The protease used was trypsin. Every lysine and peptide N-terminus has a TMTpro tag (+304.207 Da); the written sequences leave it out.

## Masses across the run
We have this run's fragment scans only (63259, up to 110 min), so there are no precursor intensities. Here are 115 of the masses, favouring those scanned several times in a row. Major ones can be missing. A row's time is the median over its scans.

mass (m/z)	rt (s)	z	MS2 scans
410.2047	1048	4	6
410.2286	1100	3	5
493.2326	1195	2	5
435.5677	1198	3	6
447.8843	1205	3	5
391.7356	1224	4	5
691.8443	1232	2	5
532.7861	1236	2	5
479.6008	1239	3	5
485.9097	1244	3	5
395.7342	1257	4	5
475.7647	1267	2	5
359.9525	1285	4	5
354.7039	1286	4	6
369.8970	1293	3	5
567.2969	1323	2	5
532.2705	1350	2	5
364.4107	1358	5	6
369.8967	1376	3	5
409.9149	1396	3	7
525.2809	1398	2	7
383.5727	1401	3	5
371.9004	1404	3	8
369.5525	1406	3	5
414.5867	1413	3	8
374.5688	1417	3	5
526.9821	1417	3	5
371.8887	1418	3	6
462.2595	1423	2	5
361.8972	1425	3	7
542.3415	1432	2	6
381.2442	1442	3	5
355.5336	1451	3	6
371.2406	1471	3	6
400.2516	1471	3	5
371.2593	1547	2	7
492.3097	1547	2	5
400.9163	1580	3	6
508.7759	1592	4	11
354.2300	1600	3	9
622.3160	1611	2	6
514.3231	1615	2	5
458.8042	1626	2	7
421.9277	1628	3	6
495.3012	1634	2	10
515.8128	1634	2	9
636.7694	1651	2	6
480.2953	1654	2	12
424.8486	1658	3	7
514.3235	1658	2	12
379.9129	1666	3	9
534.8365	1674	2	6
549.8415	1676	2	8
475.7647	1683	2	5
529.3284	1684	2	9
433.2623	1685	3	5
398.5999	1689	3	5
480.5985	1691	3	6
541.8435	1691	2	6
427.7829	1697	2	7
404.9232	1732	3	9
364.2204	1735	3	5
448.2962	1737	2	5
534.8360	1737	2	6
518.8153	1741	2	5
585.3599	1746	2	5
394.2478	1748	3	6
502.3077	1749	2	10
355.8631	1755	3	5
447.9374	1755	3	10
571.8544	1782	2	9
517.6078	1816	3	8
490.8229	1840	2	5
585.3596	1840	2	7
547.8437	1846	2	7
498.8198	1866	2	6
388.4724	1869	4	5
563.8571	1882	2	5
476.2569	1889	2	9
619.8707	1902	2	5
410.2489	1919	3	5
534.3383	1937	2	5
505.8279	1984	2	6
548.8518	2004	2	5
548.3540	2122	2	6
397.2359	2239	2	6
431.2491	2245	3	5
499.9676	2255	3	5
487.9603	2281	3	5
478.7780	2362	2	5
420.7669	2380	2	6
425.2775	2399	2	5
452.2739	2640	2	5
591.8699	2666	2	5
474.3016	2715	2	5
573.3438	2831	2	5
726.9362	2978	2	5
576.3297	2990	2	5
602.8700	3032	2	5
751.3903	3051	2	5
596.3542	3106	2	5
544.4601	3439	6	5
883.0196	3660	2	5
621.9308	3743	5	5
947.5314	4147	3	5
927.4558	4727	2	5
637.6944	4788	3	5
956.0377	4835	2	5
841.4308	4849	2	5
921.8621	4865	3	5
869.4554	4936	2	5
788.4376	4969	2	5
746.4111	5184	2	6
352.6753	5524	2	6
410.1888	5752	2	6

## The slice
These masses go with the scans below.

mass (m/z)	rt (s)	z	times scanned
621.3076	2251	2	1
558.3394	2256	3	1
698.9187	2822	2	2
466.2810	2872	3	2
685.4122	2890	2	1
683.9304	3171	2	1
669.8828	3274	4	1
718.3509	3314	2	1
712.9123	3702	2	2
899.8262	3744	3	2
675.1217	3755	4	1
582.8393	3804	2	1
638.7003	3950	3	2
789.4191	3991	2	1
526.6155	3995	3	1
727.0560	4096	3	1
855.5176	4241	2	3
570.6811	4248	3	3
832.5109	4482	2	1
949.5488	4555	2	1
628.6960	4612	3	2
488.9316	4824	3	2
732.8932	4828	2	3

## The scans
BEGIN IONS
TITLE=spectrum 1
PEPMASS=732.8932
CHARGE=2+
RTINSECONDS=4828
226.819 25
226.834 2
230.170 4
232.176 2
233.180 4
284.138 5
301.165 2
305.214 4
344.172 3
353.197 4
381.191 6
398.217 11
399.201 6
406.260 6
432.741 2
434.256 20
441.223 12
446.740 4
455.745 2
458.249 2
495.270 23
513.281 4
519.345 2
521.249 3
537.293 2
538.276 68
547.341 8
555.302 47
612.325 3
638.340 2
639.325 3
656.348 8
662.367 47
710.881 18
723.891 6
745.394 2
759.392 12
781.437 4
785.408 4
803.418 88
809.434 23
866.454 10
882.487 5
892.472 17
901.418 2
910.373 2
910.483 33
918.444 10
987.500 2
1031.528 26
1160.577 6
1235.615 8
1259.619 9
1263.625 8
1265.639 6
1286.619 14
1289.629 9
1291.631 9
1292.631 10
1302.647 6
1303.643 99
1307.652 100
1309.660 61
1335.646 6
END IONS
Peak labels: y3 +PWR 458.25; y4 +P 555.30; y5 +T 656.35; y6 +F 803.42; y7 +D 918.44; y8 +I 1031.53; b1 +E 434.26; b2 +I 547.34; b3 +D 662.37; b4 +F 809.43; b5 +T 910.48; y2-NH3 344.17; y3-NH3 441.22; y4-H2O 537.29; y4-NH3 538.28; y5-H2O 638.34; y5-NH3 639.33; y6-H2O 785.41; y7-NH3 901.42; b5-H2O 892.47; a1 406.26; a2 519.35; a4 781.44; a5 882.49; p-H2O²⁺ 723.89; PW internal 284.14; PPW internal 381.19; cleaved tag 305.21
First choice: EIDFTPPWR
Match probability: 0.99

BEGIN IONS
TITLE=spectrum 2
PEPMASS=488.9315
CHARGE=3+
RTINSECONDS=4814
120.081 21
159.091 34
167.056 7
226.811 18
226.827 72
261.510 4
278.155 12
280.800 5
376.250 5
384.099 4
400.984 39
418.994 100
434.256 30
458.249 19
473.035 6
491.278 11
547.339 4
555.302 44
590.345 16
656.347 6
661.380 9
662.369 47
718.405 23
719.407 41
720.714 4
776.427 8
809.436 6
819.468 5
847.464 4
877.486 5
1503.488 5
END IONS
Same neutral mass as scan 1, in a different charge state and at about the same time. Shared peaks include scan 1's b1, b2, b3, b4, y3, y4 and y5.
Peak labels: y3 +PWR 458.25; y4 +P 555.30; y4²⁺ 278.16; y5 +T 656.35; b1 +E 434.26; b2 +I 547.34; b3 +D 662.37; b4 +F 809.44; imm F 120.08; imm W 159.09
First choice: EIDFTPPWR
Match probability: 0.99

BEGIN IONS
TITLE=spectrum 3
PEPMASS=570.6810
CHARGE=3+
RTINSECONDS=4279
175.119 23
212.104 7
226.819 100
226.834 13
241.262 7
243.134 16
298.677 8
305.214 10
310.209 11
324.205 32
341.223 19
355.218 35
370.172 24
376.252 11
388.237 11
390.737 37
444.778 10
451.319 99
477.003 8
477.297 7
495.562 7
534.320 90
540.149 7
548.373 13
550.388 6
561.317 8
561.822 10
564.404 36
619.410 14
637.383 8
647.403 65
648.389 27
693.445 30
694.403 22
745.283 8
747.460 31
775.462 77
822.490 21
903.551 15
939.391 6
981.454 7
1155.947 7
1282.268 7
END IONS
Peak labels: y1 +K 451.32; y2 +L 564.40; y3 +E 693.45; y4 +E 822.49; b1 +A 376.25; b2 +T 477.30; b3 +G 534.32; b4 +I 647.40; b5 +Q 775.46; a4 619.41; LE internal 243.13; cleaved tag 305.21
First choice: ATGIQLEELK
Match probability: 0.99

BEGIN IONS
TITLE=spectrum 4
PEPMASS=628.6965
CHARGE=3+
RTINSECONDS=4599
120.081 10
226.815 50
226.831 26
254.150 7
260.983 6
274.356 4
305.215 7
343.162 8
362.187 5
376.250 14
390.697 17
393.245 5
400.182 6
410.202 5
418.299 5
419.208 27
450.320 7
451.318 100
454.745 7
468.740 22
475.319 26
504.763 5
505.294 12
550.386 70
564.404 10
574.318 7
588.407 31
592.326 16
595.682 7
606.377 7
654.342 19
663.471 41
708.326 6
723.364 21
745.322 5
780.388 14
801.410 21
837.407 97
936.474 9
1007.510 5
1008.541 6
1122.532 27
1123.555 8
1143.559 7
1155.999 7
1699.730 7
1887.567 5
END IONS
Peak labels: y1 +K 451.32; y2 +V 550.39; y3 +L 663.47; b1 +A 376.25; b2 +E 505.29; b3 +S 592.33; b4 +M 723.36; b5 +G 780.39; b6 +G 837.41; b7 +V 936.47; b8 +A 1007.51; b9 +D 1122.53; b3-H2O 574.32; GVAD internal 343.16; cleaved tag 305.22
First choice: AESMGGVADVLVK
Match probability: 0.99

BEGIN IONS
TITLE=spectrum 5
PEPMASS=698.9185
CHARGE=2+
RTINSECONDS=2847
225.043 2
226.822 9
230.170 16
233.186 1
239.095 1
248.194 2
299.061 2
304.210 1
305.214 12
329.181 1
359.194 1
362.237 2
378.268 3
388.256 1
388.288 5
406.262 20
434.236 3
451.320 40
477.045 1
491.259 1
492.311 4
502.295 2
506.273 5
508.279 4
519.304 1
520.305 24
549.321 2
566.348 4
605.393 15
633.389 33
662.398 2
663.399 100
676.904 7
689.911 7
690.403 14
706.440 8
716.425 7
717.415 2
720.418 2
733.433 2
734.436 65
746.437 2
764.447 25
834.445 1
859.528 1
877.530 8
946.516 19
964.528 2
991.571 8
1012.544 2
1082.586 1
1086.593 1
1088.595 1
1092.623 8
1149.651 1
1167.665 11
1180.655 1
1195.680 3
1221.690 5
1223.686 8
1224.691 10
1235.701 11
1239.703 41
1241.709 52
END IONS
Peak labels: y1 +K 451.32; y2 +D 566.35; y3 +P 663.40; y4 +T 764.45; y5 +L 877.53; y6 +N 991.57; b1 +T 406.26; b2 +N 520.31; b3 +L 633.39; b4 +T 734.44; b6 +PD 946.52; y2-NH3 549.32; y4-H2O 746.44; y5-H2O 859.53; b2-H2O 502.30; b4-H2O 716.43; b4-NH3 717.42; a1 378.27; a2 492.31; a3 605.39; a4 706.44; p-H2O²⁺ 689.91; p-NH3²⁺ 690.40; NLT internal 329.18; cleaved tag 305.21
First choice: TNLTPDK
Match probability: 0.99

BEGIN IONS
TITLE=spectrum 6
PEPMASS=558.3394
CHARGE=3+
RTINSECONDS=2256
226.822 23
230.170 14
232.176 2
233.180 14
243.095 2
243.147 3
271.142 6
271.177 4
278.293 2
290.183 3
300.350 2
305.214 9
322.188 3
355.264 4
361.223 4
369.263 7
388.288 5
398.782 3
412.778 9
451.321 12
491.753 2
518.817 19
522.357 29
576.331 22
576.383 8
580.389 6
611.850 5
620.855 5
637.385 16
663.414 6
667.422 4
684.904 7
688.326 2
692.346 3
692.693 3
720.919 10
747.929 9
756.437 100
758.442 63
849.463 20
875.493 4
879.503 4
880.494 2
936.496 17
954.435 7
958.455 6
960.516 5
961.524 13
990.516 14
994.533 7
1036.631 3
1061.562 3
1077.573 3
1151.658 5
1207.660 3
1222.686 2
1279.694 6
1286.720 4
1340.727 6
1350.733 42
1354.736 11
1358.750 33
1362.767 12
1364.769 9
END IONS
Peak labels: y1 +K 451.32; y2 +A 522.36; y3 +D 637.39; y5 +PD 849.46; y6 +S 936.50; b1²⁺ +K 369.26; b2²⁺ +S 412.78; b4 +PD 1036.63; b4²⁺ 518.82; b5 +D 1151.66; b5²⁺ 576.33; b6 +A 1222.69; b6²⁺ 611.85; cleaved tag 305.21
First choice: KSPDDAK
Match probability: 0.99

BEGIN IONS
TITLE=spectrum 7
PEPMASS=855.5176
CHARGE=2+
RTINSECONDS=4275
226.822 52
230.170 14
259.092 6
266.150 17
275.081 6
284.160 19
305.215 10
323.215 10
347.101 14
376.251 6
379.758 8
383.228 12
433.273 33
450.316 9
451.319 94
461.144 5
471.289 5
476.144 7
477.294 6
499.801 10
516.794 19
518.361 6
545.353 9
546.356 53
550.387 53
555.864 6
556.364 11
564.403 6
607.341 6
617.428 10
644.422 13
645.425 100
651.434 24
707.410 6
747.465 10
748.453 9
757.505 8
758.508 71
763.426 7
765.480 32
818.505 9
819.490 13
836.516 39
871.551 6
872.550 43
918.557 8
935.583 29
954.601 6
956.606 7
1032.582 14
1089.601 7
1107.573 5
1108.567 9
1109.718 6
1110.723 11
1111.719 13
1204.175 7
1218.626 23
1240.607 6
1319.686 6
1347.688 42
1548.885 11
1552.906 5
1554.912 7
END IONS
The same neutral mass as scan 3, in a different charge state and at about the same time. The peaks in common include scan 3's b1, b2, y1 and y2.
Peak labels: y1 +K 451.32; y2 +L 564.40; b1 +A 376.25; b2 +T 477.29; cleaved tag 305.22
First choice: ATGIQLEELK
Match probability: 0.70
Other candidates: none of these 0.30

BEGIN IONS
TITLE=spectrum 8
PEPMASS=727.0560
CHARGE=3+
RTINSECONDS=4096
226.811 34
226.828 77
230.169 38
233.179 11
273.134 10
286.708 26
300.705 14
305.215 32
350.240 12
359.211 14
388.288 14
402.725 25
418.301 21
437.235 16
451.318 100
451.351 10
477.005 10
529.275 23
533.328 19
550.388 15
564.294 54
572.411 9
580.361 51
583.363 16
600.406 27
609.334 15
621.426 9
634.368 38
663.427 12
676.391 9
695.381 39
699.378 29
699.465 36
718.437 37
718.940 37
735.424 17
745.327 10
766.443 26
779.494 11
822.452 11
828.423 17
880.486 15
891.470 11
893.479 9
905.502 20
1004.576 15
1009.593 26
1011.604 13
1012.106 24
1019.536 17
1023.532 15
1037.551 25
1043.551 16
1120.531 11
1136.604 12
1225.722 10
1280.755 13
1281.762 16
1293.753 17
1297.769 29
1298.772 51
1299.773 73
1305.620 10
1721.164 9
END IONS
Peak labels: y1 +K 451.32; y2 +E 580.36; y3 +W 766.44; y4 +N 880.49; y5 +Y 1043.55; b1 +I 418.30; b2 +N[Deamidated] 533.33; b3 +T 634.37; b4 +T 735.42; b5 +S 822.45; b7 +SQ 1037.55; b8 +V 1136.60; b6-H2O 891.47; b7-H2O 1019.54; cleaved tag 305.22
First choice: IN[Deamidated]TTSSQVYNWEK
Match probability: 0.99

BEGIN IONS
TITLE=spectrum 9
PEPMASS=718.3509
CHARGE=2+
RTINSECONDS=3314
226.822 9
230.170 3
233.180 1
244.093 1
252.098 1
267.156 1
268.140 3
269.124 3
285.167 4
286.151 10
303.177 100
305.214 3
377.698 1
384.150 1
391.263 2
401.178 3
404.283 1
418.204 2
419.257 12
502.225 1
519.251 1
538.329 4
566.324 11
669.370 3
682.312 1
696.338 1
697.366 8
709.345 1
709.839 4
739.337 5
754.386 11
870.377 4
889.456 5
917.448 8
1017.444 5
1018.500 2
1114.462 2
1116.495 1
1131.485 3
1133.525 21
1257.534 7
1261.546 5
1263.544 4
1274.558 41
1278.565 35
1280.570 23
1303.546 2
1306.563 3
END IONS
Peak labels: y2 +QR 303.18; y3 +D 418.20; y4 +T 519.25; y5 +Y 682.31; y6 +G 739.34; y7 +M 870.38; y8 +F 1017.44; b1 +N 419.26; b2 +F 566.32; b3 +M 697.37; b4 +G 754.39; b5 +Y 917.45; b6 +T 1018.50; b7 +D 1133.53; y2-H2O 285.17; y2-NH3 286.15; y3-NH3 401.18; y4-NH3 502.23; b7-NH3 1116.50; a1 391.26; a2 538.33; a3 669.37; a5 889.46; p-H2O²⁺ 709.35; p-NH3²⁺ 709.84; DQ internal 244.09; cleaved tag 305.21
First choice: NFMGYTDQR
Match probability: 0.99

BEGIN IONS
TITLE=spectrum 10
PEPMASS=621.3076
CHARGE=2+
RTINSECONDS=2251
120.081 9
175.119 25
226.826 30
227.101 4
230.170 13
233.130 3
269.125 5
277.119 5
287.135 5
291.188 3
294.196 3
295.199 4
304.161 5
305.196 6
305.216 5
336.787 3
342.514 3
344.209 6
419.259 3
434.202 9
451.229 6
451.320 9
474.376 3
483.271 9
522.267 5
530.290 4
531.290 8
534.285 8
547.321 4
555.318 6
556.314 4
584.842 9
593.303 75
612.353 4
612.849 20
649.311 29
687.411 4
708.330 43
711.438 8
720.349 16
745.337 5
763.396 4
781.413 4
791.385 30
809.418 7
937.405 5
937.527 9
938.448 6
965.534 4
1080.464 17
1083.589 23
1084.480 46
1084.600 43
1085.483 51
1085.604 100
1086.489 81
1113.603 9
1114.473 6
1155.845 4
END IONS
Peak labels: y1 +R 175.12; y2 +E 304.16; y3 +F 451.23; y4 +A 522.27; y5 +A 593.30; y6 +D 708.33; b1 +N 419.26; b2 +D 534.29; b3 +D 649.31; b4 +A 720.35; b5 +A 791.39; b6 +F 938.45; y2-NH3 287.14; y3-NH3 434.20; imm F 120.08; cleaved tag 305.22
First choice: NDDAAFER
Match probability: 0.99

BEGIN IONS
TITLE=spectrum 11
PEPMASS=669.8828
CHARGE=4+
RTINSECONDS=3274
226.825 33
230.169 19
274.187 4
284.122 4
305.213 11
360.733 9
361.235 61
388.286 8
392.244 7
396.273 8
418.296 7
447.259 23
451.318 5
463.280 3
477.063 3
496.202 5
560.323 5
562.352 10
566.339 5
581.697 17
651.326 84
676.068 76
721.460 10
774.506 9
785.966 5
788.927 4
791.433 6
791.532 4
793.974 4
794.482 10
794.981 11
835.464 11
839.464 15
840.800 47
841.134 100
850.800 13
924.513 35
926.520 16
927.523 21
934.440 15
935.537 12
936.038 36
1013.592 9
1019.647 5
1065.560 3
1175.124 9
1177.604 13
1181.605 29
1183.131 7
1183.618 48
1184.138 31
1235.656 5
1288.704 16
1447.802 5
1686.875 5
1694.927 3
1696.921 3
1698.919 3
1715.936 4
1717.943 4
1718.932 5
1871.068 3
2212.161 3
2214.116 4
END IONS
Peak labels: y3³⁺ +KAR 226.83; y4 +L 791.53; y4²⁺ 396.27; y6 +VE 1019.65; y9³⁺ +QKY 581.70; y12²⁺ +PAD 1013.59; y12³⁺ 676.07; b1 +S 392.24; b4 +SGD 651.33; b7 +PAD 934.44; y4-NH3 774.51; DPA internal 284.12; cleaved tag 305.21
First choice: SSGDPADQKYVELKAR
Match probability: 0.90

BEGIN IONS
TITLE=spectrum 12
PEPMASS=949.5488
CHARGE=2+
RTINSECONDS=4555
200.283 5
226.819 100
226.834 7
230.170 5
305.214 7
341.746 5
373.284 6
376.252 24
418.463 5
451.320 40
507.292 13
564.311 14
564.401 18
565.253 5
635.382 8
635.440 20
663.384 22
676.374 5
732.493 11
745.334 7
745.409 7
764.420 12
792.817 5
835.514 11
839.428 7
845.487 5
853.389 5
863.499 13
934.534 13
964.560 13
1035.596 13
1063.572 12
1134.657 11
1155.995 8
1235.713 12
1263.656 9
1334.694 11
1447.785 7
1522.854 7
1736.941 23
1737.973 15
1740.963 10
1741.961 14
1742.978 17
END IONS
Peak labels: y1 +K 451.32; y2 +L 564.40; y3 +A 635.44; y5 +AE 835.51; y6 +E 964.56; y7 +A 1035.60; y8 +V 1134.66; y9 +T 1235.71; y12 +MGV 1522.85; b1 +A 376.25; b2 +M 507.29; b3 +G 564.31; b4 +V 663.38; b5 +T 764.42; b6 +V 863.50; b7 +A 934.53; b8 +E 1063.57; b10 +AE 1263.66; b11 +A 1334.69; b12 +L 1447.79; b6-H2O 845.49; a4 635.38; cleaved tag 305.21
First choice: AMGVTVAEAEALK
Match probability: 0.99

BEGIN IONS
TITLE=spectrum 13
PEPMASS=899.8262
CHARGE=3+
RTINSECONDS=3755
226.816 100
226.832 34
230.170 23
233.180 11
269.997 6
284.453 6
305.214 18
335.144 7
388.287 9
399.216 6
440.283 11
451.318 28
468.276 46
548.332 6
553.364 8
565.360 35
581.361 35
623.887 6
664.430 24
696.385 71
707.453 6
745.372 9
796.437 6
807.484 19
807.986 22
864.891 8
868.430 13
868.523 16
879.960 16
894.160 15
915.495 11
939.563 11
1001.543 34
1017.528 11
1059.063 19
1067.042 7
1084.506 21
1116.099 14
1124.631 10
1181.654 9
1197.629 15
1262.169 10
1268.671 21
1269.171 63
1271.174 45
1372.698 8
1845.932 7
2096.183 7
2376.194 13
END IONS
Peak labels: y1 +K 451.32; y2 +N 565.36; y3 +V 664.43; y5 +GF 868.52; y6 +A 939.56; y9 +GGA 1124.63; y10 +G 1181.65; y11²⁺ +K 807.48; y15²⁺ 1001.54; y16²⁺ +N[Deamidated] 1059.06; b1 +Y 468.28; b2 +I 581.36; b3 +N[Deamidated] 696.39; b5 +GD 868.43; b7 +TD 1084.51; b12²⁺ 879.96; b15²⁺ +AGF 1017.53; b16²⁺ +V 1067.04; y2-NH3 548.33; a1 440.28; a2 553.36; p-NH3³⁺ 894.16; cleaved tag 305.21; y11²⁺ iso1 807.99
First choice: YIN[Deamidated]GDTDKGGGAAGFVNK
Match probability: 0.99

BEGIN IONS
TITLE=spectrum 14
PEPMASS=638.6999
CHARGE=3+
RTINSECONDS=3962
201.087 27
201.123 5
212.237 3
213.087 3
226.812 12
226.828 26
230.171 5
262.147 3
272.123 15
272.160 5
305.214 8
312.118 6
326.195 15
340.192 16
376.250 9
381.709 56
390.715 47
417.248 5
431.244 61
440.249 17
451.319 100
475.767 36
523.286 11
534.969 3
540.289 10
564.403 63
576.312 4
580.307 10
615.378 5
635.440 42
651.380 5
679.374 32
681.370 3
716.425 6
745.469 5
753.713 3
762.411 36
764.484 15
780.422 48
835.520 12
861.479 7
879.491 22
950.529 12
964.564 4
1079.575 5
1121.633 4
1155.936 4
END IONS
Relative to scan 12, the neutral mass is about 15.99 Da heavier. The peaks in common include scan 12's b1, y1, y2, y3, y5 and y6. Shifted by that mass: scan 12's b2 to 523.29, b3 to 580.31, b4 to 679.37, b5 to 780.42, b6 to 879.49.
Peak labels: y1 +K 451.32; y2 +L 564.40; y3 +A 635.44; y4 +E 764.48; y5 +A 835.52; y6 +E 964.56; b1 +A 376.25; b2 +M[Oxidation] 523.29; b3 +G 580.31; b4 +V 679.37; b5 +T 780.42; b6 +V 879.49; b7 +A 950.53; b8 +E 1079.58; b4-CH4SO 615.38; b5-CH4SO 716.43; b5-H2O 762.41; b6-H2O 861.48; a4 651.38; AE internal 201.09; VT internal 201.12; AEA internal 272.12; TVA internal 272.16; cleaved tag 305.21
First choice: AM[Oxidation]GVTVAEAEALK
Match probability: 0.99

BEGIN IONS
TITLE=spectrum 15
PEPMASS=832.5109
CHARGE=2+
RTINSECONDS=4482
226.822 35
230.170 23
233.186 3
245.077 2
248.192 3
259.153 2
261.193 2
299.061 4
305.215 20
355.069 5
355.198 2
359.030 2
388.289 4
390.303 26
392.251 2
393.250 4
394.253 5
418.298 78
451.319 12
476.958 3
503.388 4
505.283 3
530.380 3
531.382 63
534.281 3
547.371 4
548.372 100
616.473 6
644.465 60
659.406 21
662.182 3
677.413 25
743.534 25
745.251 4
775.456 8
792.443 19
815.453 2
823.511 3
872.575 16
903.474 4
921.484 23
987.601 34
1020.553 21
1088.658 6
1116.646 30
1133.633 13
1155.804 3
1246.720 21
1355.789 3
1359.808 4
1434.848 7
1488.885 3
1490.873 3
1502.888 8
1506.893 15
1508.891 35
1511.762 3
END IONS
Peak labels: y1 +K 451.32; y2 +P 548.37; y3 +E 677.41; y4 +D 792.44; y5 +E 921.48; y6 +V 1020.55; y7 +I 1133.63; y8 +L 1246.72; b1 +I 418.30; b2 +L 531.38; b3 +I 644.47; b4 +V 743.53; b5 +E 872.58; b6 +D 987.60; b7 +E 1116.65; y3-H2O 659.41; y5-H2O 903.47; a1 390.30; a2 503.39; a3 616.47; a7 1088.66; p-H2O²⁺ 823.51; ED internal 245.08; cleaved tag 305.22
First choice: ILIVEDEPK
Match probability: 0.99

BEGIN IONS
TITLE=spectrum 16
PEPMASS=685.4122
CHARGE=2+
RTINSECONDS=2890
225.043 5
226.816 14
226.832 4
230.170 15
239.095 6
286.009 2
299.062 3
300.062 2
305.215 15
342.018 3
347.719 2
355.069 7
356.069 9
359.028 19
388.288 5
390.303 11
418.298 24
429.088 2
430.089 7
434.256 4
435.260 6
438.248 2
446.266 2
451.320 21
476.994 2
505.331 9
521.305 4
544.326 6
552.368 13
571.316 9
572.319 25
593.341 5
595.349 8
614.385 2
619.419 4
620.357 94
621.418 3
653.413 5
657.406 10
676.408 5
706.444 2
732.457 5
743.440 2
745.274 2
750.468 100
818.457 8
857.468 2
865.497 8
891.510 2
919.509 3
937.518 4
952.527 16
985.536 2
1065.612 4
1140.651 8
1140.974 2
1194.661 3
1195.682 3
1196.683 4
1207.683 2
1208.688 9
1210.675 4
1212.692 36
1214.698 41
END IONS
Peak labels: y1 +K 451.32; y2 +T 552.37; y3 +T 653.41; y4 +P 750.47; y5 +D 865.50; y6 +S 952.53; b1 +L 418.30; b2 +S 505.33; b3 +D 620.36; b5 +PT 818.46; b6 +T 919.51; y4-H2O 732.46; a1 390.30; a6 891.51; p-H2O²⁺ 676.41; cleaved tag 305.22
First choice: LSDPTTK
Match probability: 0.99

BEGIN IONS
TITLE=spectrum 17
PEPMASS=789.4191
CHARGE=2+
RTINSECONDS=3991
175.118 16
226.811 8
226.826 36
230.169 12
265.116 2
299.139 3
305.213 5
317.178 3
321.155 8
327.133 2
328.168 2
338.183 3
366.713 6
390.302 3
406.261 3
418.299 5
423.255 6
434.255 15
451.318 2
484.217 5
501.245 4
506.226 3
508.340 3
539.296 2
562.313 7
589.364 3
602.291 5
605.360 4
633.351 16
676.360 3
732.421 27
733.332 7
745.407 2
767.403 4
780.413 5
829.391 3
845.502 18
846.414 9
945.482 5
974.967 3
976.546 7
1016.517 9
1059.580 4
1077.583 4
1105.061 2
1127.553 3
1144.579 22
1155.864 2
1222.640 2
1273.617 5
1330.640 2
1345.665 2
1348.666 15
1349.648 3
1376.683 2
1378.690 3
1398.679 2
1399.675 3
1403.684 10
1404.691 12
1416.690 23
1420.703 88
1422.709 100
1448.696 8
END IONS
Peak labels: y1 +R 175.12; y2 +Y 338.18; y3 +Y 501.25; y4 +T 602.29; y5 +M 733.33; y6 +L 846.41; y7 +V 945.48; y8 +A 1016.52; y9 +Q 1144.58; b1 +E 434.26; b2 +Q 562.31; b3 +A 633.35; b4 +V 732.42; b5 +L 845.50; b6 +M 976.55; b7 +T 1077.58; y2-NH3 321.16; y3-NH3 484.22; y6-NH3 829.39; y9-NH3 1127.55; b7-H2O 1059.58; b8-H2O 1222.64; a1 406.26; a3 605.36; p-H2O²⁺ 780.41; cleaved tag 305.21
First choice: EQAVLMTYYR
Match probability: 0.99

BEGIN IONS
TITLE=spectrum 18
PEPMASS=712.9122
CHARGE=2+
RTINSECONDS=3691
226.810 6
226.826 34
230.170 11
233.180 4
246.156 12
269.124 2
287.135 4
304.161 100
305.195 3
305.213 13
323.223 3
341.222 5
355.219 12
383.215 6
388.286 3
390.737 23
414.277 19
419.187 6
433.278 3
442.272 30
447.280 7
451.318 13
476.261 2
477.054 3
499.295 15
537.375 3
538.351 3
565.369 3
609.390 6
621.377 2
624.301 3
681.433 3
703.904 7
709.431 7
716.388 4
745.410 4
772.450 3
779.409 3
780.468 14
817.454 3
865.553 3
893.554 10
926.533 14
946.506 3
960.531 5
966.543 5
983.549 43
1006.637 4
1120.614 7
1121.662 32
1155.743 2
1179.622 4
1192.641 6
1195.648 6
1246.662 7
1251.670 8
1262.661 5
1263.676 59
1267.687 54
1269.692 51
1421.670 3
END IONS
Peak labels: y2 +ER 304.16; y3 +D 419.19; y6 +ALI 716.39; y8 +PL 926.53; y9 +G 983.55; b1 +H 442.27; b2 +G 499.30; b4 +PL 709.43; b5 +A 780.47; b5²⁺ 390.74; b6 +L 893.55; b6²⁺ 447.28; b7 +I 1006.64; b8 +D 1121.66; y2-NH3 287.14; a1 414.28; a4 681.43; a6 865.55; p-H2O²⁺ 703.90; cleaved tag 305.21
First choice: HGPLALIDER
Match probability: 0.99

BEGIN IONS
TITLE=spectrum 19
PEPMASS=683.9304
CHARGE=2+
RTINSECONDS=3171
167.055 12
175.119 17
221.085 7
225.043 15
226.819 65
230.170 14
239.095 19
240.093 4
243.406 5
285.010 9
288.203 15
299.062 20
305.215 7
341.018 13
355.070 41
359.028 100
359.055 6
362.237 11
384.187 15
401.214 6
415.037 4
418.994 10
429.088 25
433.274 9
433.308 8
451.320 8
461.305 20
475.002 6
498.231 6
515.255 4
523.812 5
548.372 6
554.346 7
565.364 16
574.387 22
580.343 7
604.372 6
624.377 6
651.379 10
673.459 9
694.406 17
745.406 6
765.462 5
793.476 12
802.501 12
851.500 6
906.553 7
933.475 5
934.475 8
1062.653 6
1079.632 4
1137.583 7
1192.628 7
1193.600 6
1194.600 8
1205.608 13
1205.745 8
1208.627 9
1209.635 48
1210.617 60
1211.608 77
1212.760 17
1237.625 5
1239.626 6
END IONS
Peak labels: y1 +K 451.32; y3 +GG 565.36; y4 +E 694.41; y5 +V 793.48; y6 +I 906.55; b1 +G 362.24; b2 +V 461.31; b3 +I 574.39; b4 +V 673.46; b5 +E 802.50; a2 433.31; cleaved tag 305.22
First choice: GVIVEGGK
Match probability: 0.90

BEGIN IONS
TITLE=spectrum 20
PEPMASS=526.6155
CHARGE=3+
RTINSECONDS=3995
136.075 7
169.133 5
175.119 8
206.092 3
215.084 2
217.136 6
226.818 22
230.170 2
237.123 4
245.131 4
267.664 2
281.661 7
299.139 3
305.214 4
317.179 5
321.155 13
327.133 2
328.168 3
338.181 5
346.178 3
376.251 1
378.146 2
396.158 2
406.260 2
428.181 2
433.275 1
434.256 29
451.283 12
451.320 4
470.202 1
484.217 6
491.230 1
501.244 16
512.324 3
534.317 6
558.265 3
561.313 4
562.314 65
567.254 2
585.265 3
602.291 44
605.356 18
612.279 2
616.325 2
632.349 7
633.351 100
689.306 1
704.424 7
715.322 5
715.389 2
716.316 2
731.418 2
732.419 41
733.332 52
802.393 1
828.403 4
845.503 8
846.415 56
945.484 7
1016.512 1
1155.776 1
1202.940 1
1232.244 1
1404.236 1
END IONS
Same neutral mass as scan 17, at another charge and at about the same time. Shared peaks include scan 17's y1, y2, y3, y4, y5, y6, y7 and y8.
Peak labels: y1 +R 175.12; y2 +Y 338.18; y3 +Y 501.24; y4 +T 602.29; y5 +M 733.33; y6 +L 846.42; y7 +V 945.48; y8 +A 1016.51; b1 +E 434.26; b2 +Q 562.31; b3 +A 633.35; b4 +V 732.42; b5 +L 845.50; y2-NH3 321.16; y3-NH3 484.22; y4-NH3 585.27; y5-H2O 715.32; y6-H2O 828.40; b3-NH3 616.33; b4-NH3 715.39; a1 406.26; a2 534.32; a3 605.36; a4 704.42; LM-CO internal 217.14; LM internal 245.13; YY-CO internal 299.14; YY internal 327.13; LMT-H2O internal 328.17; LMT internal 346.18; MTY-H2O internal 378.15; MTY internal 396.16; TYY internal 428.18; imm Y 136.08; cleaved tag 305.21
First choice: EQAVLMTYYR
Match probability: 0.99

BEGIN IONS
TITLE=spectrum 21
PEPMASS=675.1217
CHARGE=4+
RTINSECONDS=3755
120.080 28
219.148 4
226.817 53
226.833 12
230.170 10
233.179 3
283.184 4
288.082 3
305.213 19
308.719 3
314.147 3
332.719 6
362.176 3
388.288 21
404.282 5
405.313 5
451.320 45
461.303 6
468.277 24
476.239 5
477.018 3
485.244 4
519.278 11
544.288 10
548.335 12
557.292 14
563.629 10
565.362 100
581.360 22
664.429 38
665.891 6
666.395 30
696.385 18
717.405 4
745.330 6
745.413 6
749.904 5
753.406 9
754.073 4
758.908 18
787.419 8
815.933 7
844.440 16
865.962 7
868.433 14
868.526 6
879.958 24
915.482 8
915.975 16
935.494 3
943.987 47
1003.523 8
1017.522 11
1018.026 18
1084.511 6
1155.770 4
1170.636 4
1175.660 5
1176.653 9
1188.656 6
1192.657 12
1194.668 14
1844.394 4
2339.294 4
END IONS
Same neutral mass as scan 13, at another charge and at about the same time. The peaks in common include that scan's b5, b7, b12²⁺, b15²⁺, y1, y2, y3 and y5.
Peak labels: y1 +K 451.32; y2 +N 565.36; y2²⁺ 283.18; y3 +V 664.43; y3²⁺ 332.72; y5 +GF 868.53; b1 +Y 468.28; b2 +I 581.36; b3 +N[Deamidated] 696.39; b4 +G 753.41; b5 +D 868.43; b7 +TD 1084.51; b8²⁺ +K 758.91; b9²⁺ +G 787.42; b10²⁺ +G 815.93; b11²⁺ +G 844.44; b12²⁺ +A 879.96; b13²⁺ +A 915.48; b14²⁺ +G 943.99; b15²⁺ +F 1017.52; y2-NH3 548.34; b8-H2O²⁺ 749.90; N[Deamidated]GD internal 288.08; imm F 120.08; cleaved tag 305.21; b15²⁺ iso1 1018.03
First choice: YIN[Deamidated]GDTDKGGGAAGFVNK
Match probability: 0.99

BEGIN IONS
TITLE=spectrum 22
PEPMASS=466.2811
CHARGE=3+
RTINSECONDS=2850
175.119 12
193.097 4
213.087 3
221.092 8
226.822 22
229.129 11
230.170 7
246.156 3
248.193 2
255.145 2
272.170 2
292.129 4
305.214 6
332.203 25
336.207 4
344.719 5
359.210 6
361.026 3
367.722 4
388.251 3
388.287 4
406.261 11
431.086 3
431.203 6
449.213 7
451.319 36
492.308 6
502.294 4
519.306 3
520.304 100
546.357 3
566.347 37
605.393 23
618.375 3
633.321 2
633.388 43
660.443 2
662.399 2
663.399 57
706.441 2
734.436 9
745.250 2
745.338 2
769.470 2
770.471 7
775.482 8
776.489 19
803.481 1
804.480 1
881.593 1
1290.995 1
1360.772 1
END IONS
Same neutral mass as scan 5, at another charge and at about the same time. The peaks in common include scan 5's b1, b2, b3, b4, y1, y2 and y3.
Peak labels: y1 +K 451.32; y2 +D 566.35; y3 +P 663.40; y3²⁺ 332.20; b1 +T 406.26; b2 +N 520.30; b3 +L 633.39; b4 +T 734.44; b2-H2O 502.29; a2 492.31; a3 605.39; a4 706.44; PD internal 213.09; cleaved tag 305.21
First choice: TNLTPDK
Match probability: 0.99

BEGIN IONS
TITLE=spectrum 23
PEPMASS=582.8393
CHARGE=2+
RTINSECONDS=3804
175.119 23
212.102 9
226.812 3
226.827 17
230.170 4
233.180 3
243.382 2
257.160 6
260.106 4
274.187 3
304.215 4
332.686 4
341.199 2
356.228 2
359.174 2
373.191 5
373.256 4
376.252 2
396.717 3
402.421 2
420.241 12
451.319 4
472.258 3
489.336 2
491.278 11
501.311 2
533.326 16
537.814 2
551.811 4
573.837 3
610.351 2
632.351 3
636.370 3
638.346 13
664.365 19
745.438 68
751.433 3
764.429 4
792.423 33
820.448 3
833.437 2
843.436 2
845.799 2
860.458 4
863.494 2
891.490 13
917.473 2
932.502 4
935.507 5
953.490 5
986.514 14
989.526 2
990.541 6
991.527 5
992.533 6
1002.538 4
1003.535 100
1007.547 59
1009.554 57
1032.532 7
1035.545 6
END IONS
Peak labels: y1 +R 175.12; y2 +V 274.19; y3 +V 373.26; y4 +Q 501.31; y5 +M 632.35; y6 +L 745.44; b1 +D 420.24; b2 +L 533.33; b3 +M 664.37; b4 +Q 792.42; b5 +V 891.49; y2-NH3 257.16; y3-NH3 356.23; a3 636.37; a4 764.43; a5 863.49; p-H2O²⁺ 573.84; MQV internal 359.17; LMQ internal 373.19; LMQV internal 472.26
First choice: DLMQVVR
Match probability: 0.99

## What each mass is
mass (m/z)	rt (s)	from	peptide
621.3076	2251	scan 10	NDDAAFER
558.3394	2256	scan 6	KSPDDAK
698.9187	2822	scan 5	TNLTPDK
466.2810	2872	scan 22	TNLTPDK
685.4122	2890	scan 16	LSDPTTK
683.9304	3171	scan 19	GVIVEGGK
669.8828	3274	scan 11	SSGDPADQKYVELKAR
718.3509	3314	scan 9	NFMGYTDQR
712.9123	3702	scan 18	HGPLALIDER
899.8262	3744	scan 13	YIN[Deamidated]GDTDKGGGAAGFVNK
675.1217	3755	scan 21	YIN[Deamidated]GDTDKGGGAAGFVNK
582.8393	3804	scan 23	DLMQVVR
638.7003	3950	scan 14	AM[Oxidation]GVTVAEAEALK
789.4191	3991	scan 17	EQAVLMTYYR
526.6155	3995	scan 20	EQAVLMTYYR
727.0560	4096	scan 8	IN[Deamidated]TTSSQVYNWEK
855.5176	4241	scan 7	ATGIQLEELK (uncertain)
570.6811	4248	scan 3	ATGIQLEELK
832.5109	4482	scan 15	ILIVEDEPK
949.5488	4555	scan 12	AMGVTVAEAEALK
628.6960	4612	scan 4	AESMGGVADVLVK
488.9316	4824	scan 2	EIDFTPPWR
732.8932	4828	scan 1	EIDFTPPWR